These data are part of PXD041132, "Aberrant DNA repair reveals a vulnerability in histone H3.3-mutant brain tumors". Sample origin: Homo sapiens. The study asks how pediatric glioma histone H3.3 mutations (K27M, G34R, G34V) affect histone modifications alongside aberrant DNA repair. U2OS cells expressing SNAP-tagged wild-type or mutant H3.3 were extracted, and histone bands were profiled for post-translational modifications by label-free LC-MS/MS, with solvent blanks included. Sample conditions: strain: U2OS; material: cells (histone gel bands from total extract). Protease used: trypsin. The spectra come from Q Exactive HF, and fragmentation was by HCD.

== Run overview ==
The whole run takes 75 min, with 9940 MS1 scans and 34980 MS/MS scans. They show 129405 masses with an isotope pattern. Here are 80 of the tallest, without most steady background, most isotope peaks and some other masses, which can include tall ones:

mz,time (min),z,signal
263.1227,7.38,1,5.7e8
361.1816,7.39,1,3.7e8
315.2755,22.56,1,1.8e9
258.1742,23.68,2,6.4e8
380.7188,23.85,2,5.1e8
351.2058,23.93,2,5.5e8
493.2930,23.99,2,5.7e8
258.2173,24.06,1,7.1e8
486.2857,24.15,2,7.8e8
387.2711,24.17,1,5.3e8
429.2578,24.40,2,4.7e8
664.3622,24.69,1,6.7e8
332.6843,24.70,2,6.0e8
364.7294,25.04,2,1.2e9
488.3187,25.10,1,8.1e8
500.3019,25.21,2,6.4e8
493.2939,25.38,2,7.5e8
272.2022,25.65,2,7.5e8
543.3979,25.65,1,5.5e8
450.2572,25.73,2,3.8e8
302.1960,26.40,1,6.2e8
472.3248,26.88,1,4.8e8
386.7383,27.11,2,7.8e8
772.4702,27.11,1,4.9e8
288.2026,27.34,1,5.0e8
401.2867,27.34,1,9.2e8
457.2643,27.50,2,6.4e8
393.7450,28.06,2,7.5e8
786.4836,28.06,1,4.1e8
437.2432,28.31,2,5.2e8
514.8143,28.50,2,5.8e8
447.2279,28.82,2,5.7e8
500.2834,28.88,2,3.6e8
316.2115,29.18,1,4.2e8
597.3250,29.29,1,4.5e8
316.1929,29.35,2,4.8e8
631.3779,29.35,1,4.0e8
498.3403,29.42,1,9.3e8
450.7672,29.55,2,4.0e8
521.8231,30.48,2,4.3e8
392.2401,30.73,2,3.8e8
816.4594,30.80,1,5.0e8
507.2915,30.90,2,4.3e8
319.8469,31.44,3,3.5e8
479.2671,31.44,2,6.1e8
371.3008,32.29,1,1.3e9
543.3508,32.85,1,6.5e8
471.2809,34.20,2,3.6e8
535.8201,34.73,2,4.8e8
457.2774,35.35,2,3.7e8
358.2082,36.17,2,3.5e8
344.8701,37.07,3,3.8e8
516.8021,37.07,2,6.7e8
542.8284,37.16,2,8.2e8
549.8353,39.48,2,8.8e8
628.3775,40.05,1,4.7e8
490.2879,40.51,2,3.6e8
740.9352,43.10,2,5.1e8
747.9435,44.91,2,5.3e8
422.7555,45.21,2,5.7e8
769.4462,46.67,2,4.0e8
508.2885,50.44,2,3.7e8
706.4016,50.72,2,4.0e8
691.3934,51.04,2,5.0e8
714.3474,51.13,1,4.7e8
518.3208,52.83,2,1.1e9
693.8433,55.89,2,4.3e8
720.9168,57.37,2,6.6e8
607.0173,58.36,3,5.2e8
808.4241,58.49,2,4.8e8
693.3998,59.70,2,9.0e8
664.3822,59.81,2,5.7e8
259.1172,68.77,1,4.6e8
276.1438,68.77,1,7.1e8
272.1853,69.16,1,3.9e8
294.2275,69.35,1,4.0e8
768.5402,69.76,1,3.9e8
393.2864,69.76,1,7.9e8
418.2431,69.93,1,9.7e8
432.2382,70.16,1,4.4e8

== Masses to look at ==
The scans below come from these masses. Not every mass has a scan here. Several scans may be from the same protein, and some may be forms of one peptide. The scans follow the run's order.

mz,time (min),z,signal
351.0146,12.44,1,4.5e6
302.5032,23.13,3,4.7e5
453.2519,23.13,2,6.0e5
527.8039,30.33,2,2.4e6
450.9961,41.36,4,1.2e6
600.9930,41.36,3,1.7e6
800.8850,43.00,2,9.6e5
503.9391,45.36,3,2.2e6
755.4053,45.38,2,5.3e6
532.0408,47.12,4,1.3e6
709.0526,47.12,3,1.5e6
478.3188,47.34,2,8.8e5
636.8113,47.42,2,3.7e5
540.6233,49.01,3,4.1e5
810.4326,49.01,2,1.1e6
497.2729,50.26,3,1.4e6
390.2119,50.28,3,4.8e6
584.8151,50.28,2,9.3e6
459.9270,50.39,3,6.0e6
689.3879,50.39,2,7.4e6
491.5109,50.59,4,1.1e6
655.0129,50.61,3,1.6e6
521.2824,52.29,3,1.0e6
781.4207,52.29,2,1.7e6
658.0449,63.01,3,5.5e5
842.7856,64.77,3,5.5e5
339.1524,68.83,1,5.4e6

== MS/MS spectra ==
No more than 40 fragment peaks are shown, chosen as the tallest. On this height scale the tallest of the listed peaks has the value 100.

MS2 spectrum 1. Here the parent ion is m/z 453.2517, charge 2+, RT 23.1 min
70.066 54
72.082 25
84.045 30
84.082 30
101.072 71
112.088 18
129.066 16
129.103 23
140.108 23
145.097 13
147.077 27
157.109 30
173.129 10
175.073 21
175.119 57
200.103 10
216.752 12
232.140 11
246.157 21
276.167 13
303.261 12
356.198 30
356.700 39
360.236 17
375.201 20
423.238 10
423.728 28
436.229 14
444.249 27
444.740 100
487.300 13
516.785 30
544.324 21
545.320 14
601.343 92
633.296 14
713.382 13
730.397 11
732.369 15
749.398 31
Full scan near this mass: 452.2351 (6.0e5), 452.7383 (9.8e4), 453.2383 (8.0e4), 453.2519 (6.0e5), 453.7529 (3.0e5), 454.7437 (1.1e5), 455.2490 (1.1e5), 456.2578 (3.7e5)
Fragment matches:
  175.119 y1
  232.140 y2
  360.236 y3
  749.398 y6
  375.201 y6^2+
  157.109 y1-18
  732.369 y6-17
  444.249 precursor-18^2+
  444.740 precursor-17^2+
  70.066 imm. P
  84.045 imm. E-18
  84.082 imm. K-17
  112.088 imm. R-17
Peptide call: RPYEKGR [0.90]

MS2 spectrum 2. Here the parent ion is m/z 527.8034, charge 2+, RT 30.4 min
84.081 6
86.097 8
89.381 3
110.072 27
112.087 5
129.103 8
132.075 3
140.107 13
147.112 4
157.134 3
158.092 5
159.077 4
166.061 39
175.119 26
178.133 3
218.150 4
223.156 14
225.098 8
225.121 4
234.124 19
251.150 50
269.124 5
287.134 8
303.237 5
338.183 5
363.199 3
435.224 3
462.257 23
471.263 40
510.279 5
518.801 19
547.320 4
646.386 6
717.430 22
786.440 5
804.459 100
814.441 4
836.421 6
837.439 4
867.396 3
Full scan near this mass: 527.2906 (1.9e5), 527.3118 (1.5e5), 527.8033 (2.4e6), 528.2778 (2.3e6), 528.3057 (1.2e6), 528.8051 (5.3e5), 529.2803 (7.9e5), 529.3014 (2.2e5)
Fragment matches:
  175.119 y1
  363.199 y3
  547.320 y4
  646.386 y5
  717.430 y6
  804.459 y7
  471.263 y8^2+
  251.150 b2
  338.183 b3
  158.092 y1-17
  462.257 y8-18^2+
  223.156 a2
  518.801 precursor-18^2+
  159.077 internal SA
  225.098 internal HS
  86.097 imm. L/I
  110.072 imm. H
  112.087 imm. R-17
Peptide call: IHSAVK[+56.0262]TSR [0.90]

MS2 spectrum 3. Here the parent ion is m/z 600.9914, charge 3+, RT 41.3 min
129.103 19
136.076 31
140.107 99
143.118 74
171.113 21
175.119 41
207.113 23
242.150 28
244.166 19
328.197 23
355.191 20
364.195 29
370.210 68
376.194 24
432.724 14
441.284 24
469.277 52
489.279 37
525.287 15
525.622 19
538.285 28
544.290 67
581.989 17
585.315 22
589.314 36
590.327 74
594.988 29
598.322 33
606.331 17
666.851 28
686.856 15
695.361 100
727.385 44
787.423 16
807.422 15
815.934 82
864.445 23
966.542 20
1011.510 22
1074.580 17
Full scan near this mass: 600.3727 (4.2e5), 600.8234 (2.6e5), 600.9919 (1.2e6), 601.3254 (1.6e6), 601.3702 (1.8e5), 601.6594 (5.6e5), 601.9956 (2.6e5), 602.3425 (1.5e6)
Fragment matches:
  175.119 y1
  376.194 y4
  489.279 y5
  590.327 y6
  727.385 y7
  364.195 y7^2+
  864.445 y8
  432.724 y8^2+
  1011.510 y9
  598.322 y10^2+
  666.851 y11^2+
  695.361 y12^2+
  787.423 y13^2+
  525.287 y13^3+
  815.934 y14^2+
  544.290 y14^3+
  581.989 y15^3+
  171.113 b2
  469.277 b5
  606.331 b6
  1074.580 b9
  355.191 y7-18^2+
  807.422 y14-17^2+
  589.314 b6-17
  143.118 a2
  441.284 a5
  594.988 precursor-18^3+
  242.150 internal GK[+56.0262]
  525.622 y13^3+ isotope
Peptide call: GLGK[+56.0262]GHK[+56.0262]FHHTIGGSR [0.90]

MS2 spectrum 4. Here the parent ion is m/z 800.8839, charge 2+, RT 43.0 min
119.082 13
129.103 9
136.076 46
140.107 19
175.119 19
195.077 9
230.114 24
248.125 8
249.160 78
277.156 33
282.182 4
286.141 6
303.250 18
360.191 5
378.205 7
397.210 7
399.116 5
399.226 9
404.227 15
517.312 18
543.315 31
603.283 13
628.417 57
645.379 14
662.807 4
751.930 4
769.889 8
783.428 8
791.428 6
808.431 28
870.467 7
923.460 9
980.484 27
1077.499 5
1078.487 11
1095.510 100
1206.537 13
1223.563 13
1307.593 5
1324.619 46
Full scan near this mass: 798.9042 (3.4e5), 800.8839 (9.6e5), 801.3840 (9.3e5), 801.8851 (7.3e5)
Fragment matches:
  248.125 y2
  404.227 y3
  517.312 y4
  808.431 y6
  923.460 y7
  980.484 y8
  1095.510 y9
  1223.563 y10
  1324.619 y11
  662.807 y11^2+
  277.156 b2
  378.205 b3
  230.114 y2-18
  1077.499 y9-18
  1078.487 y9-17
  1206.537 y10-17
  1307.593 y11-17
  360.191 b3-18
  603.283 b5-18
  249.160 a2
  136.076 imm. Y
Peptide call: YITQN[+0.9840]GDYQLRTQ [0.99]

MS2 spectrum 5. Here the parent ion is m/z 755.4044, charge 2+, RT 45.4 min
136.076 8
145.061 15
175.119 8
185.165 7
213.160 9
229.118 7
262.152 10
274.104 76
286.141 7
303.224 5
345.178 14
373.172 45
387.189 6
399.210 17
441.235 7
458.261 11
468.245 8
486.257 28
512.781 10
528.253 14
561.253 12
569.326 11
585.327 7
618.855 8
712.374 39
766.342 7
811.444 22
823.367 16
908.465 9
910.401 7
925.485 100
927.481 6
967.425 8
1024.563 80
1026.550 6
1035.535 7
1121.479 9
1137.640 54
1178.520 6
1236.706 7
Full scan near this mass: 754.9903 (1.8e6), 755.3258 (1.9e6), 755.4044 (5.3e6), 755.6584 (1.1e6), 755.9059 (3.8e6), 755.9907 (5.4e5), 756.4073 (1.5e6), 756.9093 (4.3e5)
Fragment matches:
  175.119 y1
  262.152 y2
  399.210 y3
  528.253 y4
  712.374 y5
  811.444 y6
  925.485 y7
  1024.563 y8
  512.781 y8^2+
  1137.640 y9
  569.326 y9^2+
  1236.706 y10
  618.855 y10^2+
  145.061 b2
  274.104 b3
  373.172 b4
  486.257 b5
  585.327 b6
  908.465 y7-17
  468.245 b5-18
  345.178 a4
  458.261 a5
  185.165 internal VL-28
  213.160 internal VL
  229.118 internal EV
  286.141 internal GEV
Peptide call: SGEVLVNVK[+56.0262]EHSR [0.90]

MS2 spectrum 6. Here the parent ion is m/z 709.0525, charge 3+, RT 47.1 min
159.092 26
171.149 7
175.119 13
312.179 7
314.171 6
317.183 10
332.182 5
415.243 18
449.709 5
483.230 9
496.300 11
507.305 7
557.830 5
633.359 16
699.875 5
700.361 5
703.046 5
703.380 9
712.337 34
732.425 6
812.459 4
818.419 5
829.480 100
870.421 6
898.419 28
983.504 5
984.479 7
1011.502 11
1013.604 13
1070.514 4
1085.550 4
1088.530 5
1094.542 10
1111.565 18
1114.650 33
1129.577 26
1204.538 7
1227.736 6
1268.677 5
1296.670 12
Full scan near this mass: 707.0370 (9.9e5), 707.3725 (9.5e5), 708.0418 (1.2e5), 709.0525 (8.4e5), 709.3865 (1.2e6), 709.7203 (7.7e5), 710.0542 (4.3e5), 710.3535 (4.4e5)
Fragment matches:
  175.119 y1
  312.179 y2
  496.300 y3
  633.359 y4
  317.183 y4^2+
  732.425 y5
  829.480 y6
  415.243 y6^2+
  1013.604 y7
  507.305 y7^2+
  1114.650 y8
  557.830 y8^2+
  1227.736 y9
  483.230 b4
  712.337 b6
  898.419 b7
  449.709 b7^2+
  1011.502 b8
  1296.670 b10
  812.459 y6-17
  1094.542 b9-18
  870.421 a7
  983.504 a8
  1268.677 a10
  703.046 precursor-18^3+
  703.380 precursor-17^3+
  159.092 imm. W
Peptide call: RNPDTQWITK[+56.0262]PVHK[+56.0262]HR [0.90]

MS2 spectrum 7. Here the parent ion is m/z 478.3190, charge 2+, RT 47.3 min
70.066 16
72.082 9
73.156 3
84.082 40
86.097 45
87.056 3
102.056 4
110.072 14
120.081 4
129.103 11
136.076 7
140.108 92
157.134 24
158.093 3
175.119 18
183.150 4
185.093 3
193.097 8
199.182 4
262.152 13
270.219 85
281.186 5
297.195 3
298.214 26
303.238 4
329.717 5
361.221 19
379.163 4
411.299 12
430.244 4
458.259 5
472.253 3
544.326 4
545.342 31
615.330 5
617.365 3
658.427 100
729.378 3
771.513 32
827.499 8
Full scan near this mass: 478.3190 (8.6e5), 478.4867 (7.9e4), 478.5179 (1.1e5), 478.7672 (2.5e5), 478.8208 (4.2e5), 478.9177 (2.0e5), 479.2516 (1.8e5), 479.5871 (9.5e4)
Fragment matches:
  175.119 y1
  262.152 y2
  361.221 y3
  545.342 y4
  658.427 y5
  329.717 y5^2+
  771.513 y6
  298.214 b2
  411.299 b3
  158.093 y1-17
  281.186 b2-17
  157.134 a1
  270.219 a2
  72.082 imm. V
  86.097 imm. L/I
Peptide call: K[+56.0262]LLK[+56.0262]VSR [0.90]

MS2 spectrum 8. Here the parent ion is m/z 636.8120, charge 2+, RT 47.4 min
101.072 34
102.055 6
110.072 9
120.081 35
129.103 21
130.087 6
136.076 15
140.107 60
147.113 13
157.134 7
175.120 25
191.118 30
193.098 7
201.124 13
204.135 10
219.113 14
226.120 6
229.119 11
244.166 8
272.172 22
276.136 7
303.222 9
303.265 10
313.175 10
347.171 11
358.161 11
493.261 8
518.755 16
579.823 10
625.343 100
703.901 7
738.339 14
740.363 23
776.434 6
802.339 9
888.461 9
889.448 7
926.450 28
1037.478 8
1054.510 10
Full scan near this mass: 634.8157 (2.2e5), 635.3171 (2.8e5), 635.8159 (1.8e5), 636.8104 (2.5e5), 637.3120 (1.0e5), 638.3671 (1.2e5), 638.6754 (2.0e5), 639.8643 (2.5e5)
Fragment matches:
  175.120 y1
  272.172 y2
  625.343 y5
  313.175 y5^2+
  740.363 y6
  926.450 y7
  1054.510 y8
  219.113 b2
  347.171 b3
  1037.478 y8-17
  518.755 y8-18^2+
  191.118 a2
  226.120 internal PQ
  276.136 internal FQ
  101.072 imm. Q
  120.081 imm. F
Peptide call: AFQWDPQQPR [0.99]

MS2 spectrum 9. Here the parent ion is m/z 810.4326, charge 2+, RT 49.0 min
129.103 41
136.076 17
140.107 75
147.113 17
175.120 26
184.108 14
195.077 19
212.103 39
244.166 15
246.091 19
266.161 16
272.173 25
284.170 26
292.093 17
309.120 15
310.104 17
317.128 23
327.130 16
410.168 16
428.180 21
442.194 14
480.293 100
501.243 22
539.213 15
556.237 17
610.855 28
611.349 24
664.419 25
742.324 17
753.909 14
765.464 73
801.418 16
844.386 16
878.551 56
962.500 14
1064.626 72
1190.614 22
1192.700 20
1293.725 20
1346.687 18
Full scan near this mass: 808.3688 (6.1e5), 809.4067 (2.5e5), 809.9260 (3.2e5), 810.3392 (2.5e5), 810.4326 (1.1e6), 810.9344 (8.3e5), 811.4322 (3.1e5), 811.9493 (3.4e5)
Fragment matches:
  147.113 y1
  284.170 y2
  480.293 y4
  664.419 y5
  765.464 y6
  878.551 y7
  1064.626 y8
  1192.700 y9
  1293.725 y10
  212.103 b2
  327.130 b3
  428.180 b4
  556.237 b5
  742.324 b6
  129.103 y1-18
  266.161 y2-18
  195.077 b2-17
  309.120 b3-18
  310.104 b3-17
  410.168 b4-18
  539.213 b5-17
  184.108 a2
  801.418 precursor-18^2+
  442.194 internal PDTQ
Peptide call: NPDTQWITK[+56.0262]PVHK [0.90]

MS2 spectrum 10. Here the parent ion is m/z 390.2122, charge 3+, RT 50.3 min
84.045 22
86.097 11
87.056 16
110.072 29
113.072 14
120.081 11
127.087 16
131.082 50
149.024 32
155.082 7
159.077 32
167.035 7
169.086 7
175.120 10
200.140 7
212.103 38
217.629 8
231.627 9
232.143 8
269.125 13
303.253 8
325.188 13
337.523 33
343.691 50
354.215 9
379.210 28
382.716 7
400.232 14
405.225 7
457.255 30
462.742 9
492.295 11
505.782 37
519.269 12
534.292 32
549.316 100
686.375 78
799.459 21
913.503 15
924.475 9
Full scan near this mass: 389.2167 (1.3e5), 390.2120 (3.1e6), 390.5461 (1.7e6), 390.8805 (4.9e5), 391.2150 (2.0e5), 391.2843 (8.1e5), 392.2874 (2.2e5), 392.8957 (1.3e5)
Fragment matches:
  175.120 y1
  232.143 y2
  379.210 y3
  492.295 y4
  549.316 y5
  686.375 y6
  343.691 y6^2+
  799.459 y7
  400.232 y7^2+
  913.503 y8
  457.255 y8^2+
  505.782 y9^2+
  337.523 y9^3+
  534.292 y10^2+
  159.077 b2
  131.082 a2
  127.087 internal GP-28
  155.082 internal GP
  212.103 internal PN
  269.125 internal GPN
  325.188 internal PNL
  519.269 internal PNLHG
  86.097 imm. L/I
  87.056 imm. N
  110.072 imm. H
  120.081 imm. F
Peptide call: TGPNLHGLFGR [0.99]

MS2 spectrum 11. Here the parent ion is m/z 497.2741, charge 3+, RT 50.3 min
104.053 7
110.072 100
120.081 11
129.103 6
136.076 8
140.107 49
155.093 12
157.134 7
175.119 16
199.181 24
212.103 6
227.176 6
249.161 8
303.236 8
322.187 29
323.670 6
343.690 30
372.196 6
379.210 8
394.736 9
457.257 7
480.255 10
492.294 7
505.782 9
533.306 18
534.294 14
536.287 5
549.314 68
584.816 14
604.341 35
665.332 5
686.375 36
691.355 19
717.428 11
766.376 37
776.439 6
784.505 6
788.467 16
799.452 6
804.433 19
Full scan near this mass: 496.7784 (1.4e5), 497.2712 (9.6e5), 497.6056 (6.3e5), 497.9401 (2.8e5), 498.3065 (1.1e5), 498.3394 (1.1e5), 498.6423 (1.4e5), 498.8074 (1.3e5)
Relative to scan 10, the neutral mass is about 321.19 Da heavier. Shared peaks include scan 10's y4, y5, y6, y6^2+, y7, y8^2+, y9^2+ and y10^2+. Moved by the same mass: that scan's b2 to 480.255 (b4 here).
Fragment matches:
  175.119 y1
  379.210 y3
  492.294 y4
  549.314 y5
  686.375 y6
  343.690 y6^2+
  799.452 y7
  457.257 y8^2+
  505.782 y9^2+
  534.294 y10^2+
  584.816 y11^2+
  322.187 b2
  480.255 b4
  691.355 b6
  804.433 b7
  776.439 a7
  212.103 internal PN
  110.072 imm. H
  120.081 imm. F
Peptide call: HK[+56.0262]TGPNLHGLFGR [0.90]

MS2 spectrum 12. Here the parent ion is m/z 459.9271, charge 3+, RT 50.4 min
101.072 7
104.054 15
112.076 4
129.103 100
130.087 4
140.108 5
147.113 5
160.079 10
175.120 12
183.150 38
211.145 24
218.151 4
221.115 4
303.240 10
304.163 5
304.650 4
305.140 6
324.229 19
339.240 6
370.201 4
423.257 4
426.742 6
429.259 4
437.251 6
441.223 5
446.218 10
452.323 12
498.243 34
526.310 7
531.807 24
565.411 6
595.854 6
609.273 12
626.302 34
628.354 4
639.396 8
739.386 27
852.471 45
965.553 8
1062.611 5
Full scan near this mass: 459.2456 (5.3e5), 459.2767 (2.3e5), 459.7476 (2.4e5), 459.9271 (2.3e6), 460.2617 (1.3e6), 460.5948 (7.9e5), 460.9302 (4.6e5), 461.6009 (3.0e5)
Fragment matches:
  175.120 y1
  304.163 y2
  441.223 y3
  221.115 y3^2+
  498.243 y4
  626.302 y5
  739.386 y6
  370.201 y6^2+
  852.471 y7
  426.742 y7^2+
  965.553 y8
  1062.611 y9
  531.807 y9^2+
  526.310 b4
  639.396 b5
  609.273 y5-17
  304.650 y5-18^2+
  305.140 y5-17^2+
  183.150 internal PI-28
  211.145 internal PI
  324.229 internal PIL
  101.072 imm. Q
  104.054 imm. M
Peptide call: MK[+56.0262]PILLQGHER [0.85]

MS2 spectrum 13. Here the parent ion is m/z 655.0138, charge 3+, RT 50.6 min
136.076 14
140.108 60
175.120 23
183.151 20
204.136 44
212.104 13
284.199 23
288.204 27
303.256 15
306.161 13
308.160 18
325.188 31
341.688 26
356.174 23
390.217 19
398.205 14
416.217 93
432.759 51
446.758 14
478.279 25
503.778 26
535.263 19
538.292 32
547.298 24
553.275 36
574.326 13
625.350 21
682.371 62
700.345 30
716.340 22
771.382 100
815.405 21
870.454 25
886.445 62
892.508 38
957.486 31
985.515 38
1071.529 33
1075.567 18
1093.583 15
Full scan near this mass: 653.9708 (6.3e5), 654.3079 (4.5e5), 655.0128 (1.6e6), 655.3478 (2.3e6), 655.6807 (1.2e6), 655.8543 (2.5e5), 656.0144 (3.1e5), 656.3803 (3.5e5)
Fragment matches:
  204.136 y2
  416.217 y4
  553.275 y5
  700.345 y6
  771.382 y7
  870.454 y8
  957.486 y9
  1071.529 y10
  284.199 b2
  478.279 b4
  625.350 b5
  682.371 b6
  341.688 b6^2+
  390.217 b7^2+
  892.508 b8
  446.758 b8^2+
  503.778 b9^2+
  1093.583 b10
  547.298 b10^2+
  398.205 y4-18
  535.263 y5-18
  1075.567 b10-18
  538.292 b10-18^2+
  325.188 internal PIN
  356.174 internal AFH
Peptide call: VK[+56.0262]GHFGPINSVAFHPDGK [0.85]

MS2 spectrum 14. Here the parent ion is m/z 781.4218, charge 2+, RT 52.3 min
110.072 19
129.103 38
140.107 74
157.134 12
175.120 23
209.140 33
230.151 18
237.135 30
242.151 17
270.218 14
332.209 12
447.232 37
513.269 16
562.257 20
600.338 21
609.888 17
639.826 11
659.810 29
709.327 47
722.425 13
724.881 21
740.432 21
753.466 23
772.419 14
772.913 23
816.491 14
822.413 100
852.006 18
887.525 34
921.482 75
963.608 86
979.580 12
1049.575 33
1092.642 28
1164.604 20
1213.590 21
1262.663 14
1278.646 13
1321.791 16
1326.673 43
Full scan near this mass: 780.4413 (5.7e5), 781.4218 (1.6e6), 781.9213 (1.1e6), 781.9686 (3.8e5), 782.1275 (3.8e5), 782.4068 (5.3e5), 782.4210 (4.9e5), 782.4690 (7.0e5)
Fragment matches:
  175.120 y1
  447.232 y4
  562.257 y5
  709.327 y6
  822.413 y7
  921.482 y8
  1049.575 y9
  1164.604 y10
  1278.646 y11
  639.826 y11^2+
  724.881 y13^2+
  513.269 b5
  740.432 b7
  722.425 b7-18
  772.419 precursor-18^2+
  772.913 precursor-17^2+
Peptide call: LGLNDKVLFDNTGR [0.99]

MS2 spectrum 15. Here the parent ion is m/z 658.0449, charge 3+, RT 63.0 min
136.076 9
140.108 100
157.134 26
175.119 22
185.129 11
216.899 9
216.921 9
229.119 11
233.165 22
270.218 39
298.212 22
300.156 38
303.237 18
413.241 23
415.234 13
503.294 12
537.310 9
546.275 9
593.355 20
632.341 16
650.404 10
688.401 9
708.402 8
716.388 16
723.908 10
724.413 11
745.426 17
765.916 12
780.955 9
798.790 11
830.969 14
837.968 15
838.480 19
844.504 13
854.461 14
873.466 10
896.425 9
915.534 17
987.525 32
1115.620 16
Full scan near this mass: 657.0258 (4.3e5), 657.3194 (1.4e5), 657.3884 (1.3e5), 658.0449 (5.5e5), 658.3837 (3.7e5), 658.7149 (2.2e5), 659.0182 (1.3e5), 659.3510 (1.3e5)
Fragment matches:
  175.119 y1
  503.294 y4
  632.341 y5
  745.426 y6
  873.466 y7
  987.525 y8
  1115.620 y9
  688.401 y11^2+
  723.908 y12^2+
  837.968 y14^2+
  298.212 b2
  413.241 b3
  270.218 a2
  300.156 internal DLA
  724.413 y12^2+ isotope
Peptide call: LK[+56.0262]DLAFLKNQLESLQR [0.90]

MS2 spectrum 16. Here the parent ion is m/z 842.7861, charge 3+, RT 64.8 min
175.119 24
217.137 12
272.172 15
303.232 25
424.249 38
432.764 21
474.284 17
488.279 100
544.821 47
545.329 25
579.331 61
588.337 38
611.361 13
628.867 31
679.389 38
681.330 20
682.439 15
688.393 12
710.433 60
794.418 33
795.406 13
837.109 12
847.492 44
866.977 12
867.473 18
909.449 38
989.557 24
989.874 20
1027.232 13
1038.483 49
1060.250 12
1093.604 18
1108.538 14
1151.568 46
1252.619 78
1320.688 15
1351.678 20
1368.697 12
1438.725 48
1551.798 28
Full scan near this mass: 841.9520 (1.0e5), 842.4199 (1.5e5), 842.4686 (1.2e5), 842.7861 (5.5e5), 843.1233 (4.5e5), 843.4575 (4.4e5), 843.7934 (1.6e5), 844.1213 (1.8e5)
Fragment matches:
  175.119 y1
  681.330 y6
  794.418 y7
  909.449 y8
  1038.483 y9
  1151.568 y10
  1252.619 y11
  1351.678 y12
  1438.725 y13
  1551.798 y14
  611.361 b5
  710.433 b6
  847.492 b7
  424.249 b7^2+
  488.279 b8^2+
  544.821 b9^2+
  588.337 b10^2+
  688.393 b12^2+
  866.977 b15^2+
  579.331 b10-18^2+
  628.867 b11-18^2+
  679.389 b12-18^2+
  682.439 a6
  837.109 precursor-17^3+
  867.473 b15^2+ isotope
Peptide call: RGK[+56.0262]NVVHQLSVTLEDLYNGATR [0.85]

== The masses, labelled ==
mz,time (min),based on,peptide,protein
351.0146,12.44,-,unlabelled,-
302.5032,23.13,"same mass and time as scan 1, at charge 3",RPYEKGR,DNAJA1
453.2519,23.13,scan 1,RPYEKGR,DNAJA1
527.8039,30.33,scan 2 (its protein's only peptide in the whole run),IHSAVK[+56.0262]TSR,MRPL58 (rests on one peptide)
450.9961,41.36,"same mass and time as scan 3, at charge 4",GLGK[+56.0262]GHK[+56.0262]FHHTIGGSR,RPL15
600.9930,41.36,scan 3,GLGK[+56.0262]GHK[+56.0262]FHHTIGGSR,RPL15
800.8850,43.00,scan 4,YITQN[+0.9840]GDYQLRTQ,AP1M1
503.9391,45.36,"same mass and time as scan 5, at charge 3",SGEVLVNVK[+56.0262]EHSR,EIF3I
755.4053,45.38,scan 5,SGEVLVNVK[+56.0262]EHSR,EIF3I
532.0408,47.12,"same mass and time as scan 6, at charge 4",RNPDTQWITK[+56.0262]PVHK[+56.0262]HR,RPL15
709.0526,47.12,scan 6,RNPDTQWITK[+56.0262]PVHK[+56.0262]HR,RPL15
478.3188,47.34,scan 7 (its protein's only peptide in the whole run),K[+56.0262]LLK[+56.0262]VSR,INO80E (rests on one peptide)
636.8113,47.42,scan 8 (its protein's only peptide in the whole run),AFQWDPQQPR,WRAP73 (rests on one peptide)
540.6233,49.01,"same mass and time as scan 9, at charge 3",NPDTQWITK[+56.0262]PVHK,RPL15
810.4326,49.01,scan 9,NPDTQWITK[+56.0262]PVHK,RPL15
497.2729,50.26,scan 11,HK[+56.0262]TGPNLHGLFGR,CYCS
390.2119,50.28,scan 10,TGPNLHGLFGR,CYCS
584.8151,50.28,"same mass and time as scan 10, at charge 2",TGPNLHGLFGR,CYCS
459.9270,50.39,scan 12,MK[+56.0262]PILLQGHER,EIF3I
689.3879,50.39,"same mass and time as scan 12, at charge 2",MK[+56.0262]PILLQGHER,EIF3I
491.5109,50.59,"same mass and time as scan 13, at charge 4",VK[+56.0262]GHFGPINSVAFHPDGK,EIF3I
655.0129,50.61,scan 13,VK[+56.0262]GHFGPINSVAFHPDGK,EIF3I
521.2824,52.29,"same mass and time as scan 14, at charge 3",LGLNDKVLFDNTGR,AP1M1
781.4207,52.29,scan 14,LGLNDKVLFDNTGR,AP1M1
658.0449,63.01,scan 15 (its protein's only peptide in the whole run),LK[+56.0262]DLAFLKNQLESLQR,SLC35A4 (rests on one peptide)
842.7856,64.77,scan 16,RGK[+56.0262]NVVHQLSVTLEDLYNGATR,DNAJA1
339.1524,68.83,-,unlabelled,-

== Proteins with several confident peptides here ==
- Scans 1 and 16: 2 peptides of DnaJ homolog subfamily A member 1 (DNAJA1, P31689). These scans cover residues 103-124 and 313-319 of its 397 residues.
- Scans 3, 6 and 9: 3 peptides of Large ribosomal subunit protein eL15 (RPL15, P61313). These scans cover residues 144-159 and 173-188 of its 204 residues.
- Scans 4 and 14: 2 peptides of AP-1 complex subunit mu-1 (AP1M1, Q9BXS5). These scans cover residues 212-225 and 411-423 of its 423 residues.
- Scans 5, 12 and 13: 3 peptides of Eukaryotic translation initiation factor 3 subunit I (EIF3I, Q13347). These scans cover residues 1-11, 177-189 and 281-298 of its 325 residues.
- Scans 10 and 11: 2 peptides of Cytochrome c (CYCS, P99999). These scans cover residues 27-39 of its 105 residues.